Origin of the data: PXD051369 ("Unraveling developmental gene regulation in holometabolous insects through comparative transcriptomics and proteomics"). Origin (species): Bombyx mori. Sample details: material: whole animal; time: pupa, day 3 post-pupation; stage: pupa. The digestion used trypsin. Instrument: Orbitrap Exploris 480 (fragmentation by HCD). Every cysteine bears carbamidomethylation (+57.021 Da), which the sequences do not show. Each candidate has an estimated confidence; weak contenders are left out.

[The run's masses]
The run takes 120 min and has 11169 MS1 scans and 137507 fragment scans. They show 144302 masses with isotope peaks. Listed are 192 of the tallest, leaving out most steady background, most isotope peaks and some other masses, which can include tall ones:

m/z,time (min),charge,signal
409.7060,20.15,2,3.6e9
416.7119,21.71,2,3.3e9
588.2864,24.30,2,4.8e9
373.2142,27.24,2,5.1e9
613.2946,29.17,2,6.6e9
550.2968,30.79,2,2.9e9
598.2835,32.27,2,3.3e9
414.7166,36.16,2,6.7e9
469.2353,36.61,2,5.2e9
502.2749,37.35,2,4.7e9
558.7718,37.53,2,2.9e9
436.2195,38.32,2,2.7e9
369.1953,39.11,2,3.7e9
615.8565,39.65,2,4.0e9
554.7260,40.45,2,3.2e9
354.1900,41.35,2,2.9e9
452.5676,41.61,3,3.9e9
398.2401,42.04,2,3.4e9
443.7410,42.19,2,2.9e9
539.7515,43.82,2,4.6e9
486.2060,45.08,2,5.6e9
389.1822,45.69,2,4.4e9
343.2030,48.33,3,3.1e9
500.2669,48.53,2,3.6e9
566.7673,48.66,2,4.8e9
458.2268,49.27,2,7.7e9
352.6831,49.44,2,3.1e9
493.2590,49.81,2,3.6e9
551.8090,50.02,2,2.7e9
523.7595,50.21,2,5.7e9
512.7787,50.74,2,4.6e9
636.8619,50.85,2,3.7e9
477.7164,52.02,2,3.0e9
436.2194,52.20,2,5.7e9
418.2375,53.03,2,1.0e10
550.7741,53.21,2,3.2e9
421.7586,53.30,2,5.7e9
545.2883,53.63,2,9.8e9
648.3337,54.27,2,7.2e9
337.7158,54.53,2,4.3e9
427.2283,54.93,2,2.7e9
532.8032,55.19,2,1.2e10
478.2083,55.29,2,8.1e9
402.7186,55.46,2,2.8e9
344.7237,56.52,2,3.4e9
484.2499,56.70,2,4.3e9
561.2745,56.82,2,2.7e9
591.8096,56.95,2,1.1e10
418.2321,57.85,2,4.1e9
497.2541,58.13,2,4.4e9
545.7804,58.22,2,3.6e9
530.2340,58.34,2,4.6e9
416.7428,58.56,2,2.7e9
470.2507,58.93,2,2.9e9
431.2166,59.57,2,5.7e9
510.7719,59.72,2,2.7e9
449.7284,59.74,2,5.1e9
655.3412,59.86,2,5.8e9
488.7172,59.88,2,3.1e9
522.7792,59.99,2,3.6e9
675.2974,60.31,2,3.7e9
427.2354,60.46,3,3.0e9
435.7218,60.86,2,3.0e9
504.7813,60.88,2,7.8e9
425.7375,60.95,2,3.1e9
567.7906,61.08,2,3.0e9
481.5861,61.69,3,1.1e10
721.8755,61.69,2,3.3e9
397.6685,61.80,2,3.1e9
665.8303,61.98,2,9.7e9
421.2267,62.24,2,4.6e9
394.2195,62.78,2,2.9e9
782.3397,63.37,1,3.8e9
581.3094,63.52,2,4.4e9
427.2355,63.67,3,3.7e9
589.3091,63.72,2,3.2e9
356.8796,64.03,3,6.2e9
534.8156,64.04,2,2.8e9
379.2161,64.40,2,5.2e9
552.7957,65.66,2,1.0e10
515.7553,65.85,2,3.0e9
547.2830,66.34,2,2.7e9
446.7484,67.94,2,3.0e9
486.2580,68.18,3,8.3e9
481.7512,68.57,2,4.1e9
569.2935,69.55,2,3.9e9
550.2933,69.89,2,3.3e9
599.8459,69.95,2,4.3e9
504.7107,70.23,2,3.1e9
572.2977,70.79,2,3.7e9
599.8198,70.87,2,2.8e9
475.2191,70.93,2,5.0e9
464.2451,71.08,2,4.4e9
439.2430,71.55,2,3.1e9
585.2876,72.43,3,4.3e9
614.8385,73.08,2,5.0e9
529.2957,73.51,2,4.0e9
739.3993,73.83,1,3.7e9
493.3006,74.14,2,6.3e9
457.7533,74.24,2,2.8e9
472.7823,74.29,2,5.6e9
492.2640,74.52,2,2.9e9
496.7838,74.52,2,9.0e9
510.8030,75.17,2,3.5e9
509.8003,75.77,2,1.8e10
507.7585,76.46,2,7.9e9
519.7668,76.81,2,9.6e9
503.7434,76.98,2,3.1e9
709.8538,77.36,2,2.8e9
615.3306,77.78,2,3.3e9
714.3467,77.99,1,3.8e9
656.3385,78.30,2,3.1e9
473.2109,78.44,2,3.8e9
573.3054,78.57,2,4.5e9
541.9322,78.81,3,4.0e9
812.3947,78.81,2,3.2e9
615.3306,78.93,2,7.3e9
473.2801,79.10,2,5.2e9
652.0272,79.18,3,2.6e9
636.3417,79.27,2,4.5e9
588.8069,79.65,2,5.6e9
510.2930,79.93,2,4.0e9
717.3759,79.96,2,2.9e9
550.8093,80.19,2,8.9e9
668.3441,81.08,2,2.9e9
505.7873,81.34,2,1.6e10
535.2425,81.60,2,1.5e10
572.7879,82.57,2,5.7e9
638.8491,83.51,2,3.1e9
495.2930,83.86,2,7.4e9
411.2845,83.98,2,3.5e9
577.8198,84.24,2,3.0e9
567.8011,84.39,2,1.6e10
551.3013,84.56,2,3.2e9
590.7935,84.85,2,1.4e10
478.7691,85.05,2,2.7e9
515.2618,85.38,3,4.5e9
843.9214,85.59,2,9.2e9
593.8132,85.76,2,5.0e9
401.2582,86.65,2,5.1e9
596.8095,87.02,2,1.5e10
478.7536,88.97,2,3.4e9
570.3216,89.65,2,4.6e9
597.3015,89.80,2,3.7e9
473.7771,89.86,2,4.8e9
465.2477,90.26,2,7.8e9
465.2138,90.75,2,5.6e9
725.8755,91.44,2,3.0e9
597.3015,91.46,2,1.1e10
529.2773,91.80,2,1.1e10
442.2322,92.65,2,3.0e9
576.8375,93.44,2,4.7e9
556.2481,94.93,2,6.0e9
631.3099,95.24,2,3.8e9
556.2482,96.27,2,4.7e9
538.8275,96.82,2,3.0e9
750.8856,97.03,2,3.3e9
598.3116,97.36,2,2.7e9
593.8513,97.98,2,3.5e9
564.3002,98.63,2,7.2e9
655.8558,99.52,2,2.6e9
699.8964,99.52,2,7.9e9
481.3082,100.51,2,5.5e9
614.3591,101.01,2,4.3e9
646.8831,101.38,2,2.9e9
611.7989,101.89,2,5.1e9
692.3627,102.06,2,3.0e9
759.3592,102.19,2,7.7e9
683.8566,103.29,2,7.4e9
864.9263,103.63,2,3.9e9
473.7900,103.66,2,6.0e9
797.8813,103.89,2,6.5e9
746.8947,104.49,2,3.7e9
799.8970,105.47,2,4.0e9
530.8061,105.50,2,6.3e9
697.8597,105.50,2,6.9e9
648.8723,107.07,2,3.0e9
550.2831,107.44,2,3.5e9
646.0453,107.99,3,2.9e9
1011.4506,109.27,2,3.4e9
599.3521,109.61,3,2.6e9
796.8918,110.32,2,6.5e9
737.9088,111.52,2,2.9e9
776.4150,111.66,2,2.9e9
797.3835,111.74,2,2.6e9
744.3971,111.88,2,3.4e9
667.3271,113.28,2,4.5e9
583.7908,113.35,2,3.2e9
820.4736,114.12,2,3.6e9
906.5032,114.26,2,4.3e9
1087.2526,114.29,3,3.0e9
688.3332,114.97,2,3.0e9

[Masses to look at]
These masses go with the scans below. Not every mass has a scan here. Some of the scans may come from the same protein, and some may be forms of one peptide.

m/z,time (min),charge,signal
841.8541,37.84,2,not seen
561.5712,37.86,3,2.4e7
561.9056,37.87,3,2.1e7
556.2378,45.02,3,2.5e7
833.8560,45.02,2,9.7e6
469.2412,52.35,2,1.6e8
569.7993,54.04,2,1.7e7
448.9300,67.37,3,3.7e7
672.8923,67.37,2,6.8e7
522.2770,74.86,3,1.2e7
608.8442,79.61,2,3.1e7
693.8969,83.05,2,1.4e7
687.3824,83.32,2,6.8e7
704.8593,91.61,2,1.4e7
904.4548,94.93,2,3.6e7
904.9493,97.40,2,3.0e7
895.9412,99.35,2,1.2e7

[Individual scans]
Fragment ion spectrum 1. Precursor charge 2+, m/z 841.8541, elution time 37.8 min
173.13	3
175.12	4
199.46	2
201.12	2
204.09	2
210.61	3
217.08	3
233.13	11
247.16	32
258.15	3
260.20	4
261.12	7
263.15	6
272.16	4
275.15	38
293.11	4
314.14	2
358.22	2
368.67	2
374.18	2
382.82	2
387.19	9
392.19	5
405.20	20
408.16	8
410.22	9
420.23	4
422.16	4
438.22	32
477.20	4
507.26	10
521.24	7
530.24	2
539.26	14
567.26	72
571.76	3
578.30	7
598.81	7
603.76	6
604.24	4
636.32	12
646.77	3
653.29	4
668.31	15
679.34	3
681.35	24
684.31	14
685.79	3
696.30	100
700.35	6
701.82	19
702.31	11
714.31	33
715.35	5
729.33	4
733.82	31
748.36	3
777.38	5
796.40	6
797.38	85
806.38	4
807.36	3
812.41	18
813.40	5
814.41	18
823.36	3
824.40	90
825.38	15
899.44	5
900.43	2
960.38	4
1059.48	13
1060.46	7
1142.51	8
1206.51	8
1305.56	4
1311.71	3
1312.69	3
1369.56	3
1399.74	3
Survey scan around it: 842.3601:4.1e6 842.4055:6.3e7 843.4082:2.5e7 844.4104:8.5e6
Peptide call: TDPYM[+15.9949]CSPHASCIK [probable]
Source protein: Nidogen (100286769, A0A8R2G7Q2)
Peak assignments:
260.20 y(2)
420.23 y(3)
507.26 y(4)
578.30 y(5)
715.35 y(6)
812.41 y(7)
899.44 y(8)
1059.48 y(9)
530.24 y(9)++
1206.51 y(10)
603.76 y(10)++
1369.56 y(11)
733.82 y(12)++
217.08 b(2)
314.14 b(3)
477.20 b(4)
521.24 y(9)-H2O++
1142.51 y(10)-CH4SO
571.76 y(10)-CH4SO++
701.82 y(12)-CH4SO++

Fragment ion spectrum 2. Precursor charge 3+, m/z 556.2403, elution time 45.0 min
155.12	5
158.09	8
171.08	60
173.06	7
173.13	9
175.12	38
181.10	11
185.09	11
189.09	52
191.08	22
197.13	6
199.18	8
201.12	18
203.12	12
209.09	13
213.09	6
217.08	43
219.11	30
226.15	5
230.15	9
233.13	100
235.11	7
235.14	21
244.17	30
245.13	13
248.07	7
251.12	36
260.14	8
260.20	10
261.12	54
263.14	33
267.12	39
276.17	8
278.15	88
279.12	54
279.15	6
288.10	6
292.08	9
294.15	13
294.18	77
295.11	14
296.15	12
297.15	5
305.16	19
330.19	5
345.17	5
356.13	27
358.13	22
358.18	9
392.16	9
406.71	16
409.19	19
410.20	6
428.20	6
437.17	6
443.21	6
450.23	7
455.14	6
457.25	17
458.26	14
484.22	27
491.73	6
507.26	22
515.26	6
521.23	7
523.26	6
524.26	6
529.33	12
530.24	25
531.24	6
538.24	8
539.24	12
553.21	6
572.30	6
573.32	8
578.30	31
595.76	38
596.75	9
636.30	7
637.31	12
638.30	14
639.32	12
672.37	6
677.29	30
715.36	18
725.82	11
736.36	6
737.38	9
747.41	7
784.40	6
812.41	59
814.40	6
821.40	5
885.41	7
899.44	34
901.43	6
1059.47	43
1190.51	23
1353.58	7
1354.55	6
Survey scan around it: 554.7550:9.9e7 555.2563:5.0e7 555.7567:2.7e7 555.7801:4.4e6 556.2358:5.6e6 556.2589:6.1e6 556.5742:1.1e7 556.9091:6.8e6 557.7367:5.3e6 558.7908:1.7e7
Against scan 1, the neutral mass is about 15.99 Da lighter. Shared peaks include scan 1's y(2), y(4), y(5), y(6), y(7), y(8), y(9) and y(9)++. Shifted by that mass, divided by the ion's charge: that scan's y(10) to 1190.51, y(10)++ to 595.76, y(11) to 1353.58, y(12)++ to 725.82.
Peptide call: TDPYMCSPHASCIK [secure]
Source protein: Nidogen (100286769, A0A8R2G7Q2)
Peak assignments:
260.20 y(2)
507.26 y(4)
578.30 y(5)
715.36 y(6)
358.18 y(6)++
812.41 y(7)
406.71 y(7)++
899.44 y(8)
450.23 y(8)++
1059.47 y(9)
530.24 y(9)++
1190.51 y(10)
595.76 y(10)++
1353.58 y(11)
677.29 y(11)++
725.82 y(12)++
484.22 y(12)+++
217.08 b(2)
245.13 y(4)-H2O++
521.23 y(9)-H2O++
189.09 a(2)

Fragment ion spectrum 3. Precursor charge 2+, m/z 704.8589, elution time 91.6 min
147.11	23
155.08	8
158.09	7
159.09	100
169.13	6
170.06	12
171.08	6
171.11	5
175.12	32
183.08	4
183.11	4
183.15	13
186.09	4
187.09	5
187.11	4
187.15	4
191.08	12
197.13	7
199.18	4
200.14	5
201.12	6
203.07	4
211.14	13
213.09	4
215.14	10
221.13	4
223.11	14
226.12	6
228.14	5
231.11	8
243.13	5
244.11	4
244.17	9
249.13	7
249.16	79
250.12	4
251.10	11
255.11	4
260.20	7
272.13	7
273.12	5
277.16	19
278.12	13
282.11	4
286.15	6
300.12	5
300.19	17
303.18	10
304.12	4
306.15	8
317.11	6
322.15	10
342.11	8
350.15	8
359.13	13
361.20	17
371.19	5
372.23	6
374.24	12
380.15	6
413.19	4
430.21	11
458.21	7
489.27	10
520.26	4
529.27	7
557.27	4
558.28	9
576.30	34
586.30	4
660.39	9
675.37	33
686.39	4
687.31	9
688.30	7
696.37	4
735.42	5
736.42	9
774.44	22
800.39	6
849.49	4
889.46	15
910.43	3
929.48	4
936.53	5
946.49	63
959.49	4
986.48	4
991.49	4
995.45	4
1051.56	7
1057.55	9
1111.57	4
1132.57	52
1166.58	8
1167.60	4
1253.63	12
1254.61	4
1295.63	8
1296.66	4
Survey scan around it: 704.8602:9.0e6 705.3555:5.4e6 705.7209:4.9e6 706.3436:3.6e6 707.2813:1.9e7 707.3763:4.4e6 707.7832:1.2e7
Peptide call: IYWGDVVSN[+0.9840]NIK [probable] or IYWGDVVSNN[+0.9840]IK [outside chance]
The doubt is over which residue is modified.
Source protein: Nidogen (100286769, A0A8R2G7Q2)
Peak assignments (first sequence):
147.11 y(1)
260.20 y(2)
374.24 y(3)
489.27 y(4)
576.30 y(5)
675.37 y(6)
774.44 y(7)
889.46 y(8)
946.49 y(9)
1132.57 y(10)
1295.63 y(11)
277.16 b(2)
520.26 b(4)
249.16 a(2)
187.11 internal-VS
200.14 internal-NI-CO
203.07 internal-SN[+0.9840]
228.14 internal-NI
244.11 internal-WG
272.13 internal-GDV
317.11 internal-SN[+0.9840]N
350.15 internal-YW
359.13 internal-WGD
371.19 internal-GDVV
458.21 internal-WGDV
159.09 immonium W

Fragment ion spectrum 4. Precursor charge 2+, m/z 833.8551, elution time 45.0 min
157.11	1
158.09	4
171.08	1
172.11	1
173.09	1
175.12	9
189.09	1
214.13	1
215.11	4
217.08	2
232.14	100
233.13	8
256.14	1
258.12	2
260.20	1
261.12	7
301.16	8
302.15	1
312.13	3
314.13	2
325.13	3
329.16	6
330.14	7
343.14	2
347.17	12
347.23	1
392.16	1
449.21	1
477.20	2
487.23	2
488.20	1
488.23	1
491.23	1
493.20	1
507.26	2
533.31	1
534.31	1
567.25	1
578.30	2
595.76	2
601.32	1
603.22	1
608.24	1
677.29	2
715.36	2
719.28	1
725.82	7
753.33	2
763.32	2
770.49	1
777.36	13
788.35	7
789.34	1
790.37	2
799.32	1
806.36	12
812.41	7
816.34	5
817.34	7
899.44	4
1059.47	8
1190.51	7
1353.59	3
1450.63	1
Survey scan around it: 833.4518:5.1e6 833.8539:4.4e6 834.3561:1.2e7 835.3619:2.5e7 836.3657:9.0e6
Same neutral mass as scan 2, in a different charge state and at about the same time. Shared peaks include scan 2's y(7), y(8), y(9), y(10), y(10)++, y(11), y(11)++ and y(12)++.
Peptide call: TDPYMCSPHASCIK [secure]
Source protein: Nidogen (100286769, A0A8R2G7Q2)
Peak assignments:
260.20 y(2)
507.26 y(4)
578.30 y(5)
715.36 y(6)
812.41 y(7)
899.44 y(8)
1059.47 y(9)
1190.51 y(10)
595.76 y(10)++
1353.59 y(11)
677.29 y(11)++
1450.63 y(12)
725.82 y(12)++
217.08 b(2)
314.13 b(3)
477.20 b(4)
608.24 b(5)
189.09 a(2)
449.21 a(4)

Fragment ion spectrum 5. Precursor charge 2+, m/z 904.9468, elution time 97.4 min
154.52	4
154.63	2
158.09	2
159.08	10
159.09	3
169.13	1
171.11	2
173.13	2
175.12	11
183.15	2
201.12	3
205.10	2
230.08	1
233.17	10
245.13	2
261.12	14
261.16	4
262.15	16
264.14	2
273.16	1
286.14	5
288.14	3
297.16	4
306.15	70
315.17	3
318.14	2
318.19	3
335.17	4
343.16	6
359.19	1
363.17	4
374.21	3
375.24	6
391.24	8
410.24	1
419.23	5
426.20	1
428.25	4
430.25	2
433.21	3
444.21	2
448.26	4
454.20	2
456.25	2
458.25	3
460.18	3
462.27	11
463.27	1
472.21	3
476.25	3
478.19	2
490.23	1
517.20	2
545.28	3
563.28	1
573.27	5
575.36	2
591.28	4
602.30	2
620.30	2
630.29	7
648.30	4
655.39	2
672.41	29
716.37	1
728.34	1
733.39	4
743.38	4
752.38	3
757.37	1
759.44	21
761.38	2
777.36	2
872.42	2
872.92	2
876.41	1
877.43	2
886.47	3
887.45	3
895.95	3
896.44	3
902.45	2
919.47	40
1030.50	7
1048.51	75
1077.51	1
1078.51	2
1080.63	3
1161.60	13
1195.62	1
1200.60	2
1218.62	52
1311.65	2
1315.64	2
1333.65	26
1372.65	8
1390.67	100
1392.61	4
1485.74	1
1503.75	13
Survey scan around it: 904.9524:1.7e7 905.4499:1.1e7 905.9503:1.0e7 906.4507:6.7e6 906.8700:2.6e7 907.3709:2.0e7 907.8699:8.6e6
Peptide call: TGFIGN[+0.9840]GIECSPLSISR [secure]
Source protein: Nidogen (100286769, A0A8R2G7Q2)
Peak assignments:
175.12 y(1)
262.15 y(2)
375.24 y(3)
462.27 y(4)
672.41 y(6)
759.44 y(7)
919.47 y(8)
1048.51 y(9)
1161.60 y(10)
1218.62 y(11)
1333.65 y(12)
1390.67 y(13)
1503.75 y(14)
752.38 y(14)++
159.08 b(2)
306.15 b(3)
419.23 b(4)
476.25 b(5)
591.28 b(6)
648.30 b(7)
761.38 b(8)
158.09 y(1)-NH3
245.13 y(2)-NH3
902.45 y(8)-NH3
1030.50 y(9)-H2O
1200.60 y(11)-H2O
1315.64 y(12)-H2O
1372.65 y(13)-H2O
1485.74 y(14)-H2O
288.14 b(3)-H2O
458.25 b(5)-H2O
573.27 b(6)-H2O
630.29 b(7)-H2O
743.38 b(8)-H2O
872.42 b(9)-H2O
391.24 a(4)
448.26 a(5)
563.28 a(6)
620.30 a(7)
733.39 a(8)
895.95 precursor-H2O++
896.44 precursor-NH3++
171.11 internal-IG
173.13 internal-LS-CO
201.12 internal-LS
205.10 internal-GF
230.08 internal-GN[+0.9840]G
233.17 internal-FI-CO
261.16 internal-FI
286.14 internal-IGN[+0.9840]
343.16 internal-IGN[+0.9840]G
433.21 internal-FIGN[+0.9840]

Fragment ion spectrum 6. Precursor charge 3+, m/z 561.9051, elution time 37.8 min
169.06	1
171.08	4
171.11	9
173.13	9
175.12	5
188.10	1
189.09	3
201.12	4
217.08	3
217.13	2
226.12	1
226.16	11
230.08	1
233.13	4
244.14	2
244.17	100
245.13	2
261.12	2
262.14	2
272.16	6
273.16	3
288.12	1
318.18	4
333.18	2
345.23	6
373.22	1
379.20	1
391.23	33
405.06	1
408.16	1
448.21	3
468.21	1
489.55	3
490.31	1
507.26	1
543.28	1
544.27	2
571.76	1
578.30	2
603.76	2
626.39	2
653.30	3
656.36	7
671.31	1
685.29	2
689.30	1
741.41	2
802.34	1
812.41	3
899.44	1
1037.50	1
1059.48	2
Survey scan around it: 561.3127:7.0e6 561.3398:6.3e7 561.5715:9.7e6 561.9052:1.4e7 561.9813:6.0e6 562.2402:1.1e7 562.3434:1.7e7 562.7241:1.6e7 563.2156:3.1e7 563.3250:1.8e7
Peptide call: TDPYM[+15.9949]CSPHASCIK at M+1 [probable]
Source protein: Nidogen (100286769, A0A8R2G7Q2)
Peak assignments:
507.26 y(4)
578.30 y(5)
812.41 y(7)
899.44 y(8)
1059.48 y(9)
603.76 y(10)++
685.29 y(11)++
489.55 y(12)+++
217.08 b(2)
245.13 y(4)-H2O++
571.76 y(10)-CH4SO++
189.09 a(2)

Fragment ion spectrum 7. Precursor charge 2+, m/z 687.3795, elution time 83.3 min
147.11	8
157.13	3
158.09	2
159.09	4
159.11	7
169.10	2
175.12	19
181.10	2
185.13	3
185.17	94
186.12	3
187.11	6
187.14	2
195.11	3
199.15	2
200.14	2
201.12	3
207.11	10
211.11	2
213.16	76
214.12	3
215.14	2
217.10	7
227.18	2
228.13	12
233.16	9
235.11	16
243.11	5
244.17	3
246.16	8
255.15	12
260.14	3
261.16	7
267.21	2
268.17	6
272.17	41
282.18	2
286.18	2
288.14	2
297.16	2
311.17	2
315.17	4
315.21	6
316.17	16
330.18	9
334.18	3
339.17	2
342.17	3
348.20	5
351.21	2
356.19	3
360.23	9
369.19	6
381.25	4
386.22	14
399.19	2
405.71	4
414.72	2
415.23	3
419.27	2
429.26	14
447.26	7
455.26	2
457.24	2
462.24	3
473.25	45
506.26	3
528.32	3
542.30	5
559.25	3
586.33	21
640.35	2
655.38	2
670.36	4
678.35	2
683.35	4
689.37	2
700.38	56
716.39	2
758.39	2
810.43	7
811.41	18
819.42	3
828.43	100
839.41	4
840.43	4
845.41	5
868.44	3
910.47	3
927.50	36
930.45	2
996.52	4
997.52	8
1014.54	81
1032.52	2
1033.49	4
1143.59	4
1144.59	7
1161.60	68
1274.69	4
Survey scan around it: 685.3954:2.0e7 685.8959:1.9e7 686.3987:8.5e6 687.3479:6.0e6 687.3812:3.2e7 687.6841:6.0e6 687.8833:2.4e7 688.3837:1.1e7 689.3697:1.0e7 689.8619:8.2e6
Peptide call: VLFSVQNISNPR [secure]
Source protein: Nidogen (100286769, A0A8R2G7Q2)
Peak assignments:
175.12 y(1)
272.17 y(2)
386.22 y(3)
473.25 y(4)
586.33 y(5)
700.38 y(6)
828.43 y(7)
414.72 y(7)++
927.50 y(8)
1014.54 y(9)
1161.60 y(10)
1274.69 y(11)
213.16 b(2)
360.23 b(3)
447.26 b(4)
158.09 y(1)-NH3
255.15 y(2)-NH3
369.19 y(3)-NH3
683.35 y(6)-NH3
810.43 y(7)-H2O
811.41 y(7)-NH3
405.71 y(7)-H2O++
910.47 y(8)-NH3
996.52 y(9)-H2O
997.52 y(9)-NH3
1143.59 y(10)-H2O
1144.59 y(10)-NH3
528.32 b(5)-H2O
185.17 a(2)
419.27 a(4)
159.11 internal-SV-CO
169.10 internal-SV-H2O
187.11 internal-SV
200.14 internal-VQ-CO
201.12 internal-IS
207.11 internal-FS-CO
217.10 internal-FS-H2O
228.13 internal-VQ
233.16 internal-LF-CO
235.11 internal-FS
243.11 internal-QN
261.16 internal-LF
297.16 internal-SVQ-H2O
315.17 internal-SVQ
316.17 internal-FSV-H2O
330.18 internal-LFS-H2O
334.18 internal-FSV
348.20 internal-LFS
356.19 internal-QNI
455.26 internal-VQNI
462.24 internal-FSVQ

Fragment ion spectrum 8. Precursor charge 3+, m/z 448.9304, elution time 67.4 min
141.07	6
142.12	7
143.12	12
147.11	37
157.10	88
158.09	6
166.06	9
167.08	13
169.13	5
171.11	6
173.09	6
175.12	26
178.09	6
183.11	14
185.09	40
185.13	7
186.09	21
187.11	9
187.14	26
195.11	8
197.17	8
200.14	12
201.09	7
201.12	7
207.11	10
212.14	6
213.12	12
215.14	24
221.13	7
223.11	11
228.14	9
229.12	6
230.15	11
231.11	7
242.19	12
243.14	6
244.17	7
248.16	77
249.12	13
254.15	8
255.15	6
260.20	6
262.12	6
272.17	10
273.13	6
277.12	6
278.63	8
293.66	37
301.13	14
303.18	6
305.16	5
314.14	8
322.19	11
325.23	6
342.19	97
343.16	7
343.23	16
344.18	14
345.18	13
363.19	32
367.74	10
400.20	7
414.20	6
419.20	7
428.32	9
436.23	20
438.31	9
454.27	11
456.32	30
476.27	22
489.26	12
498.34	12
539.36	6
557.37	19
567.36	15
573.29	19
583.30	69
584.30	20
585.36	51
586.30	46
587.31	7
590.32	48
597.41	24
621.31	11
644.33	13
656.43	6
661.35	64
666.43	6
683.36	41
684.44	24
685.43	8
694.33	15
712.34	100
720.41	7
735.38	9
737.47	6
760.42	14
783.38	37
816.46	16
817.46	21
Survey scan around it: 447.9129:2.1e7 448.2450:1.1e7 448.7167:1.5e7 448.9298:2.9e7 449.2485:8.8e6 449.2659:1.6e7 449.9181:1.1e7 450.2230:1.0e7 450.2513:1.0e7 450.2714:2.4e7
Peptide call: KLTIEVANLDTK [secure]
Source protein: Nidogen (100286769, A0A8R2G7Q2)
Peak assignments:
147.11 y(1)
248.16 y(2)
363.19 y(3)
476.27 y(4)
590.32 y(5)
661.35 y(6)
760.42 y(7)
242.19 b(2)
343.23 b(3)
456.32 b(4)
585.36 b(5)
230.15 y(2)-H2O
345.18 y(3)-H2O
173.09 y(3)-H2O++
573.29 y(5)-NH3
644.33 y(6)-NH3
436.23 y(8)-H2O++
325.23 b(3)-H2O
438.31 b(4)-H2O
567.36 b(5)-H2O
737.47 b(7)-H2O
428.32 a(4)
557.37 a(5)
343.16 internal-NLD
344.18 internal-TIE
414.20 internal-EVAN

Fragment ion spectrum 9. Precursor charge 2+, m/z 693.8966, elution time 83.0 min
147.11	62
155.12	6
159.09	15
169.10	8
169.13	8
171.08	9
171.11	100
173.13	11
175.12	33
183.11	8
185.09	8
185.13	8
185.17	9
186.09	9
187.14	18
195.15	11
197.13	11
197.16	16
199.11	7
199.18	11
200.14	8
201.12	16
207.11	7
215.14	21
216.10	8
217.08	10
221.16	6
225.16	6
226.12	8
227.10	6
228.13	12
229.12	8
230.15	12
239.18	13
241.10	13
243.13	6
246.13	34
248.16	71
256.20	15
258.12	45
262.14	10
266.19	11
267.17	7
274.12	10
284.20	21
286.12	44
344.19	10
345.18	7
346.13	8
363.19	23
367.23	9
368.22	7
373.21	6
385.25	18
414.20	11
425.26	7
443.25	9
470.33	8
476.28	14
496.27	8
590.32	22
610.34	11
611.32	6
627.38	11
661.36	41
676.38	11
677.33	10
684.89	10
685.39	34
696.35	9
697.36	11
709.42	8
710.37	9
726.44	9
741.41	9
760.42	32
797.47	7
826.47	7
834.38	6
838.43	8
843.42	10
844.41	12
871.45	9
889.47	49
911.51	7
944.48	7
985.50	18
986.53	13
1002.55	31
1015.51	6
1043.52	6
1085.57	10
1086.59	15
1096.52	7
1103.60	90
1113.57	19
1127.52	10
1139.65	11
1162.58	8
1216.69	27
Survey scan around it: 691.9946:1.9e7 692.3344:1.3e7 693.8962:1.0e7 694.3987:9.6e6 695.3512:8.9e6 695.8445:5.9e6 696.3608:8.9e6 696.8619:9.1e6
Relative to scan 8, the neutral mass is about 42.01 Da heavier. Shared peaks include scan 8's y(1), y(2), y(3), y(4), y(5), y(6) and y(7). Moved by the same mass: scan 8's b(2) to 284.20, b(3) to 385.25, b(5) to 627.38.
Peptide call: [+42.0106]-KLTIEVANLDTK [probable]
Source protein: Nidogen (100286769, A0A8R2G7Q2)
Peak assignments:
147.11 y(1)
248.16 y(2)
363.19 y(3)
476.28 y(4)
590.32 y(5)
661.36 y(6)
760.42 y(7)
889.47 y(8)
1002.55 y(9)
1103.60 y(10)
1216.69 y(11)
171.11 b(1)
284.20 b(2)
385.25 b(3)
627.38 b(5)
726.44 b(6)
797.47 b(7)
911.51 b(8)
1139.65 b(10)
230.15 y(2)-H2O
345.18 y(3)-H2O
871.45 y(8)-H2O
1085.57 y(10)-H2O
1086.59 y(10)-NH3
266.19 b(2)-H2O
267.17 b(2)-NH3
367.23 b(3)-H2O
368.22 b(3)-NH3
610.34 b(5)-NH3
709.42 b(6)-NH3
256.20 a(2)
684.89 precursor-H2O++
685.39 precursor-NH3++
186.09 internal-AN
187.14 internal-LT-CO
197.13 internal-LT-H2O
200.14 internal-NL-CO
201.12 internal-EV-CO
215.14 internal-LT
217.08 internal-DT
228.13 internal-NL
229.12 internal-EV
243.13 internal-IE
414.20 internal-EVAN
443.25 internal-TIEV

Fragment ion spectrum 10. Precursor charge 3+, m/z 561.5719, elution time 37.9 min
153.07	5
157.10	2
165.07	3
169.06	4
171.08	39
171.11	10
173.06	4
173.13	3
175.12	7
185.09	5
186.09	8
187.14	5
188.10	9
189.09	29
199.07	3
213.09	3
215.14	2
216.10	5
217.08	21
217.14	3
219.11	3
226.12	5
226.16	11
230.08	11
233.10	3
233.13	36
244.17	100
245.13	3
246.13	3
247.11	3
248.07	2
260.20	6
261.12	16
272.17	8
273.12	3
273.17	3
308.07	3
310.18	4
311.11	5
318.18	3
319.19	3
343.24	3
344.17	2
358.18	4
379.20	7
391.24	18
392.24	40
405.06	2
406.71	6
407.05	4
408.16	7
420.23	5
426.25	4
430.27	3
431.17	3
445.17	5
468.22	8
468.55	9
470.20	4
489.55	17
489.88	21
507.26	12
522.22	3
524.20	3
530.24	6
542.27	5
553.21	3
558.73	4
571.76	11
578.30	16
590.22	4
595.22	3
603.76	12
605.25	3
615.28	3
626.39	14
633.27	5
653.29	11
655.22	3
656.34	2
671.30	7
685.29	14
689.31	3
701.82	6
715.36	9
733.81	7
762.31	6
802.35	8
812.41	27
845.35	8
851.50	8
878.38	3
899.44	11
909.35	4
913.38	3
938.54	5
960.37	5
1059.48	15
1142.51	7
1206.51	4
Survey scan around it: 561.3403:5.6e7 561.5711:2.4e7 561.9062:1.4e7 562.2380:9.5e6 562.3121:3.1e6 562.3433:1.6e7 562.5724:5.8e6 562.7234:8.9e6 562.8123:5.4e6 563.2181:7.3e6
The same neutral mass as scan 1, in a different charge state and at about the same time. Shared peaks include scan 1's y(6), y(7), y(8), y(9), y(9)++, y(10), y(10)++ and y(12)++.
Peptide call: TDPYM[+15.9949]CSPHASCIK [secure]
Source protein: Nidogen (100286769, A0A8R2G7Q2)
Peak assignments:
260.20 y(2)
420.23 y(3)
507.26 y(4)
578.30 y(5)
715.36 y(6)
358.18 y(6)++
812.41 y(7)
406.71 y(7)++
899.44 y(8)
1059.48 y(9)
530.24 y(9)++
1206.51 y(10)
603.76 y(10)++
685.29 y(11)++
733.81 y(12)++
489.55 y(12)+++
217.08 b(2)
553.21 b(9)++
245.13 y(4)-H2O++
1142.51 y(10)-CH4SO
571.76 y(10)-CH4SO++
653.29 y(11)-CH4SO++
701.82 y(12)-CH4SO++
199.07 b(2)-H2O
189.09 a(2)
408.16 internal-PYM[+15.9949]
655.22 internal-PYM[+15.9949]CS
489.88 y(12)+++ isotope

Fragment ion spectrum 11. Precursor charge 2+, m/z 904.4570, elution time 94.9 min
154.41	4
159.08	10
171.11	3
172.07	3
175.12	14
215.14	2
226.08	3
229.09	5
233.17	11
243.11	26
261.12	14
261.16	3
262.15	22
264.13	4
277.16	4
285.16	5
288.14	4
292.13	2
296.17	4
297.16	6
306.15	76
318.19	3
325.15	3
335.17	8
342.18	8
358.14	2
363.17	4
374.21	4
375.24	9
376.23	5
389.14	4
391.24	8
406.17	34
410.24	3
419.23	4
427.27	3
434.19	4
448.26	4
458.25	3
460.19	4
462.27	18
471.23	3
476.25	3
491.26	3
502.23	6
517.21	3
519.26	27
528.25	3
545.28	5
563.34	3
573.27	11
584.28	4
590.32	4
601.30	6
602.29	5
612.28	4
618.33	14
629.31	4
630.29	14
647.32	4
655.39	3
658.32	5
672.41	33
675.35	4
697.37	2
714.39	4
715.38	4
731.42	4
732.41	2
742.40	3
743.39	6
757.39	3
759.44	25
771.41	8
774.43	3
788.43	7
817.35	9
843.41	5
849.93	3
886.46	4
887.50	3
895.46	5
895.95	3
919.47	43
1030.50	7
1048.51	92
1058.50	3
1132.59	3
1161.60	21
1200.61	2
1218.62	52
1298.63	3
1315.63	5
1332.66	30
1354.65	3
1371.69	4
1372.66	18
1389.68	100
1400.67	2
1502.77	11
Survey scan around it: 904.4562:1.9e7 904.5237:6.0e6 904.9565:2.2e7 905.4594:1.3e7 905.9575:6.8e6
Relative to scan 5, this peptide measures about 0.98 Da lighter. Shared peaks include scan 5's y(3), y(4), y(6), y(7), y(8), y(9), y(10) and y(11). Moved by the same mass: that scan's b(7) to 647.32, y(12) to 1332.66, y(13) to 1389.68, y(14) to 1502.77.
Peptide call: TGFIGNGIECSPLSISR [secure]
Source protein: Nidogen (100286769, A0A8R2G7Q2)
Peak assignments:
175.12 y(1)
262.15 y(2)
375.24 y(3)
462.27 y(4)
672.41 y(6)
759.44 y(7)
919.47 y(8)
1048.51 y(9)
1161.60 y(10)
1218.62 y(11)
1332.66 y(12)
1389.68 y(13)
1502.77 y(14)
159.08 b(2)
306.15 b(3)
419.23 b(4)
476.25 b(5)
647.32 b(7)
1030.50 y(9)-H2O
1200.61 y(11)-H2O
601.30 y(11)-NH3++
1315.63 y(12)-NH3
658.32 y(12)-NH3++
1372.66 y(13)-NH3
288.14 b(3)-H2O
458.25 b(5)-H2O
573.27 b(6)-NH3
629.31 b(7)-H2O
630.29 b(7)-NH3
391.24 a(4)
448.26 a(5)
895.95 precursor-NH3++
171.11 internal-IG
172.07 internal-GN
229.09 internal-GNG
233.17 internal-FI-CO
261.16 internal-FI
285.16 internal-IGN
342.18 internal-IGNG
460.19 internal-GIEC

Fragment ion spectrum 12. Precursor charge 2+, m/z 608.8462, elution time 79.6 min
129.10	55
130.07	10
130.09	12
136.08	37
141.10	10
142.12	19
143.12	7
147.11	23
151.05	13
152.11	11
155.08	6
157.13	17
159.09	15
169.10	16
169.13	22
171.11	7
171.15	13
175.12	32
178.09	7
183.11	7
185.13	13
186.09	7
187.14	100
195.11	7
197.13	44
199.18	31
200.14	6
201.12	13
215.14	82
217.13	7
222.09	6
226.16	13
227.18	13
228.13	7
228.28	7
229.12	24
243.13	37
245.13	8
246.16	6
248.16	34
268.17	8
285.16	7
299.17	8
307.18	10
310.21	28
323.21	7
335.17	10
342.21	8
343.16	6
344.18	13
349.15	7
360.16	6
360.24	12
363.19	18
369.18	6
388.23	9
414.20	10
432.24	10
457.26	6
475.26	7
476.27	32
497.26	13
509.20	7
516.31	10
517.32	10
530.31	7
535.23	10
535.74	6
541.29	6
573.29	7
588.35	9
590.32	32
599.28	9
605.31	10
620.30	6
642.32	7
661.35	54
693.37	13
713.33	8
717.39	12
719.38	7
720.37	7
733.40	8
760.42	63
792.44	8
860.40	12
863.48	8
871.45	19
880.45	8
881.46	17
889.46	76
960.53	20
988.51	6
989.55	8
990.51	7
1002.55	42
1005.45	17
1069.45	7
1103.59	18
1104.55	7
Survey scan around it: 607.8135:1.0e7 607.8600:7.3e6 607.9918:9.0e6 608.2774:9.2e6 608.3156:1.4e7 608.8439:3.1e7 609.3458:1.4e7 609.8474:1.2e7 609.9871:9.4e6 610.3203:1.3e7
Compared with scan 8, the neutral mass is about 128.09 Da lighter. The peaks in common include that scan's y(1), y(2), y(3), y(4), y(5), y(6) and y(7). Shifted by that mass: that scan's b(3) to 215.14 (b(2) here), b(5) to 457.26 (b(4) here).
Peptide call: LTIEVANLDTK [secure]
Source protein: Nidogen (100286769, A0A8R2G7Q2)
Peak assignments:
147.11 y(1)
248.16 y(2)
363.19 y(3)
476.27 y(4)
590.32 y(5)
661.35 y(6)
760.42 y(7)
889.46 y(8)
1002.55 y(9)
1103.59 y(10)
215.14 b(2)
457.26 b(4)
129.10 y(1)-H2O
130.09 y(1)-NH3
573.29 y(5)-NH3
871.45 y(8)-H2O
197.13 b(2)-H2O
310.21 b(3)-H2O
187.14 a(2)
143.12 internal-VA-CO
171.11 internal-VA
186.09 internal-AN
200.14 internal-NL-CO
201.12 internal-EV-CO
228.13 internal-NL
229.12 internal-EV
243.13 internal-IE
285.16 internal-VAN
299.17 internal-ANL
342.21 internal-IEV
343.16 internal-NLD
344.18 internal-TIE
414.20 internal-EVAN

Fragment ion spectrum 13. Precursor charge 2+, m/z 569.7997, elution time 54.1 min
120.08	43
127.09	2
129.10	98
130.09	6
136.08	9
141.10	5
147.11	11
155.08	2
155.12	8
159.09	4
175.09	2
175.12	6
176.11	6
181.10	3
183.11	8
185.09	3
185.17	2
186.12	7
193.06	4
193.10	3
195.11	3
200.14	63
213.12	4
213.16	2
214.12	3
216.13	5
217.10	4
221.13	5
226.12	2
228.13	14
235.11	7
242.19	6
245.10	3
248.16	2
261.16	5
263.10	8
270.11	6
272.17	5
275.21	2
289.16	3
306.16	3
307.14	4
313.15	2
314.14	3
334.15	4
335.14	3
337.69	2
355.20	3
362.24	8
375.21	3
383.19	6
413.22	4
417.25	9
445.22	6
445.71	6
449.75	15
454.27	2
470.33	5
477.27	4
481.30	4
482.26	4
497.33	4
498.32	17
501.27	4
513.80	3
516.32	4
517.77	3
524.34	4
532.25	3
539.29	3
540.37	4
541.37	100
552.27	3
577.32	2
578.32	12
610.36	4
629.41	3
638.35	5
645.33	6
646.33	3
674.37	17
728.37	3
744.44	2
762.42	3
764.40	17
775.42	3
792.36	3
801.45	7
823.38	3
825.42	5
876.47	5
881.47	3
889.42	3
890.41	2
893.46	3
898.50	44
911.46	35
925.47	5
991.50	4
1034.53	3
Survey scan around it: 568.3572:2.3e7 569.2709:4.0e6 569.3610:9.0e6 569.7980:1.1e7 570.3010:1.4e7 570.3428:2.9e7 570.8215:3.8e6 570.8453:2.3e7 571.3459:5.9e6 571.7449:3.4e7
Peptide call: NIFWTDSKK [secure]
Source protein: Nidogen (100286769, A0A8R2G7Q2)
Peak assignments:
147.11 y(1)
275.21 y(2)
362.24 y(3)
477.27 y(4)
578.32 y(5)
764.40 y(6)
911.46 y(7)
228.13 b(2)
375.21 b(3)
129.10 y(1)-H2O
130.09 y(1)-NH3
893.46 y(7)-H2O
200.14 a(2)
120.08 immonium F
159.09 immonium W
Likely co-fragmented peptide: FDTTPSELTK, 2+, precursor 569.79. Ions: y(2) 248.16, b(2) 263.10, y(5) 577.32, y(6) 674.37, y(7) 775.42, y(8) 876.47, y(9) 991.50

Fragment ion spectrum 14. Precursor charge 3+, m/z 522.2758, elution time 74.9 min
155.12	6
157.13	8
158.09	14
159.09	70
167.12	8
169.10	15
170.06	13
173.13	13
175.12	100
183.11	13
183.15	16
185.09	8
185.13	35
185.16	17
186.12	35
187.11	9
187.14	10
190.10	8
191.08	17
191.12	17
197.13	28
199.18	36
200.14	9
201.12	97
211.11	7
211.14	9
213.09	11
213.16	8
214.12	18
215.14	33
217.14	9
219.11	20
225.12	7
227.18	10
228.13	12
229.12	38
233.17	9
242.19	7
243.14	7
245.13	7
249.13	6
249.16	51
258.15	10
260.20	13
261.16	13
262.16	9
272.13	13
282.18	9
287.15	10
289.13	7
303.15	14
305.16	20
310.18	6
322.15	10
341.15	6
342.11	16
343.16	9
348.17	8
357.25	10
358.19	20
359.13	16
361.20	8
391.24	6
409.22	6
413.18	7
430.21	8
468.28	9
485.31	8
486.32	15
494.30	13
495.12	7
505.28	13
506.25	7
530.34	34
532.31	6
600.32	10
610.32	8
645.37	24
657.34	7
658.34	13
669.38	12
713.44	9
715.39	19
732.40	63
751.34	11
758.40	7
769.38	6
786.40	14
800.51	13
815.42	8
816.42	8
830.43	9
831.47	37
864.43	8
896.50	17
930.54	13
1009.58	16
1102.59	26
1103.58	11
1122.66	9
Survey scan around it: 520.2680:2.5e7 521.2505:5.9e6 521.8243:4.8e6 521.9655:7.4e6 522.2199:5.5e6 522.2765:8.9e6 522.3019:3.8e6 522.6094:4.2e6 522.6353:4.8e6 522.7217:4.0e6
Relative to scan 3, this peptide measures about 156.10 Da heavier. Moved by the same mass: scan 3's y(3) to 530.34 (y(4) here), y(4) to 645.37 (y(5) here), y(5) to 732.40 (y(6) here), y(6) to 831.47 (y(7) here), y(7) to 930.54 (y(8) here).
Peptide call: IYWGDVVSN[+0.9840]NIKR [probable]
Source protein: Nidogen (100286769, A0A8R2G7Q2)
Peak assignments:
175.12 y(1)
530.34 y(4)
645.37 y(5)
732.40 y(6)
831.47 y(7)
930.54 y(8)
1102.59 y(10)
158.09 y(1)-NH3
200.14 y(3)-NH3++
358.19 y(6)-NH3++
249.16 a(2)
272.13 internal-GDV
343.16 internal-N[+0.9840]NI
159.09 immonium W

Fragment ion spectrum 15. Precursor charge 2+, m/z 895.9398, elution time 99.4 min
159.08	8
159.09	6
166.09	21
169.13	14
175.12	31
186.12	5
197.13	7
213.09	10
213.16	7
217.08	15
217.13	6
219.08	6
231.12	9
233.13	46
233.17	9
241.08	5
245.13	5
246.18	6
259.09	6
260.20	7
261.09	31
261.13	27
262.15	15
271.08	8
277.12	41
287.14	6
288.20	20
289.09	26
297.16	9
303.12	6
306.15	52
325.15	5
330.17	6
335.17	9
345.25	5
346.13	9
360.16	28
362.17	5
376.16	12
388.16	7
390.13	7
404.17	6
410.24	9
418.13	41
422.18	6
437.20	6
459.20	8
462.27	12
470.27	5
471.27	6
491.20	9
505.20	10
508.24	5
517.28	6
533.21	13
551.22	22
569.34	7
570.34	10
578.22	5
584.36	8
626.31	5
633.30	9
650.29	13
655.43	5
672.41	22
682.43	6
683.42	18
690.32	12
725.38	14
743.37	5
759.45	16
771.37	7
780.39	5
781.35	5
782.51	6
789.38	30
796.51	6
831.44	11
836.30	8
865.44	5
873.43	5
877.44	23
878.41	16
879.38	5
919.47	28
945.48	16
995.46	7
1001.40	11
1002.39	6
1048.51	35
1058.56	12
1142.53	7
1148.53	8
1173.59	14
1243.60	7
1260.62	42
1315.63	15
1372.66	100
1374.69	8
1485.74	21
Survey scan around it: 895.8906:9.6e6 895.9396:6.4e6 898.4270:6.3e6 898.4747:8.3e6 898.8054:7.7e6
Compared with scan 11, the neutral mass is about 17.03 Da lighter. The peaks in common include that scan's b(3), y(1), y(2), y(4), y(6), y(7), y(8) and y(9). Moved by the same mass: scan 11's y(12) to 1315.63, y(13) to 1372.66, y(14) to 1485.74.
Peptide call: TGFIGN[-17.0265]GIECSPLSISR [favoured]
Source protein: Nidogen (100286769, A0A8R2G7Q2), if the peptide is right
Peak assignments:
175.12 y(1)
262.15 y(2)
462.27 y(4)
672.41 y(6)
759.45 y(7)
919.47 y(8)
1048.51 y(9)
1315.63 y(12)
1372.66 y(13)
1485.74 y(14)
159.08 b(2)
306.15 b(3)
743.37 b(8)
325.15 internal-IGN[-17.0265]G

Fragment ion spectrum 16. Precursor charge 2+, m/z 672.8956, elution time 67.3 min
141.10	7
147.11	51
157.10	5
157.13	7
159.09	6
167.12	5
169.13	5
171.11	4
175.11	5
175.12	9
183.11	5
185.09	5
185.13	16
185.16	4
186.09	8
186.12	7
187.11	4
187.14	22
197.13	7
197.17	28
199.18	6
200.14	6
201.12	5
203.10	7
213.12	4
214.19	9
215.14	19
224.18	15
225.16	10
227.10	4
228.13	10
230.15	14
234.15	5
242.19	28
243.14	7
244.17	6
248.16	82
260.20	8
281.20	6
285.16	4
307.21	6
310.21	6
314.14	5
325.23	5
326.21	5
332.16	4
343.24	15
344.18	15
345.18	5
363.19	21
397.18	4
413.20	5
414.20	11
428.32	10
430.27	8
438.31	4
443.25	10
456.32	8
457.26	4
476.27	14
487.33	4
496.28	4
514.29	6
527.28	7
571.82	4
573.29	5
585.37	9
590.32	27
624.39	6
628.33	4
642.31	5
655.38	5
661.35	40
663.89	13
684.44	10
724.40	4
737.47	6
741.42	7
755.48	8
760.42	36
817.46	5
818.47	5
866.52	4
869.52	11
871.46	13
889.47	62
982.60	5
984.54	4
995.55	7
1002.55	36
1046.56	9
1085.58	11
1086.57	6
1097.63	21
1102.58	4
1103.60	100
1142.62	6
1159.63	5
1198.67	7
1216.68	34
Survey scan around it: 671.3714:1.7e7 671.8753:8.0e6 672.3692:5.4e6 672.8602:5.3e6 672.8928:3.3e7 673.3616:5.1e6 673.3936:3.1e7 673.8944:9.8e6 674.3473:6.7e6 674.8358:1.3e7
Same neutral mass as scan 8, in a different charge state and at about the same time. The peaks in common include that scan's b(5), y(1), y(2), y(3), y(4), y(5), y(6) and y(7).
Peptide call: KLTIEVANLDTK [probable]
Source protein: Nidogen (100286769, A0A8R2G7Q2)
Peak assignments:
147.11 y(1)
248.16 y(2)
363.19 y(3)
476.27 y(4)
590.32 y(5)
661.35 y(6)
760.42 y(7)
889.47 y(8)
1002.55 y(9)
1103.60 y(10)
1216.68 y(11)
242.19 b(2)
343.24 b(3)
456.32 b(4)
585.37 b(5)
684.44 b(6)
869.52 b(8)
982.60 b(9)
1097.63 b(10)
1198.67 b(11)
230.15 y(2)-H2O
345.18 y(3)-H2O
573.29 y(5)-NH3
871.46 y(8)-H2O
984.54 y(9)-H2O
1085.58 y(10)-H2O
1086.57 y(10)-NH3
224.18 b(2)-H2O
225.16 b(2)-NH3
325.23 b(3)-H2O
326.21 b(3)-NH3
438.31 b(4)-H2O
214.19 a(2)
428.32 a(4)
663.89 precursor-H2O++
171.11 internal-VA
186.09 internal-AN
187.14 internal-LT-CO
197.13 internal-LT-H2O
200.14 internal-NL-CO
215.14 internal-LT
228.13 internal-NL
243.14 internal-IE
285.16 internal-VAN
344.18 internal-TIE
414.20 internal-EVAN
443.25 internal-TIEV

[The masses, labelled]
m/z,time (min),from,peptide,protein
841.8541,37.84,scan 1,TDPYM[+15.9949]CSPHASCIK,Nidogen (A0A8R2G7Q2)
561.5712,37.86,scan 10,TDPYM[+15.9949]CSPHASCIK,Nidogen (A0A8R2G7Q2)
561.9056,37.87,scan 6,TDPYM[+15.9949]CSPHASCIK at M+1,Nidogen (A0A8R2G7Q2)
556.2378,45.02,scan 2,TDPYMCSPHASCIK,Nidogen (A0A8R2G7Q2)
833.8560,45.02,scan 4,TDPYMCSPHASCIK,Nidogen (A0A8R2G7Q2)
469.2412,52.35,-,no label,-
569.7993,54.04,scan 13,NIFWTDSKK,Nidogen (A0A8R2G7Q2)
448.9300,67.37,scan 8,KLTIEVANLDTK,Nidogen (A0A8R2G7Q2)
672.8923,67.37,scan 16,KLTIEVANLDTK,Nidogen (A0A8R2G7Q2)
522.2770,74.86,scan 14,IYWGDVVSN[+0.9840]NIKR,Nidogen (A0A8R2G7Q2)
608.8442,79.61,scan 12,LTIEVANLDTK,Nidogen (A0A8R2G7Q2)
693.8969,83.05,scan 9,[+42.0106]-KLTIEVANLDTK,Nidogen (A0A8R2G7Q2)
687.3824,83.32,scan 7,VLFSVQNISNPR,Nidogen (A0A8R2G7Q2)
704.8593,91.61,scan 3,IYWGDVVSN[+0.9840]NIK (site uncertain),Nidogen (A0A8R2G7Q2)
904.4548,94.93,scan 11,TGFIGNGIECSPLSISR,Nidogen (A0A8R2G7Q2)
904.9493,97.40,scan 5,TGFIGN[+0.9840]GIECSPLSISR,Nidogen (A0A8R2G7Q2)
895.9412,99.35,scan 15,TGFIGN[-17.0265]GIECSPLSISR (uncertain),"Nidogen (A0A8R2G7Q2), if the peptide is right"

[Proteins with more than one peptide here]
- Scans 1, 2, 3, 4, 5, 6, 7, 8, 9, 10, 11, 12, 13, 14 and 16: 8 peptides of Nidogen (100286769, A0A8R2G7Q2). These scans cover residues 603-619, 957-970, 1045-1057, 1087-1106 and 1110-1121 of its 1299 residues. Scan 15 may belong here too.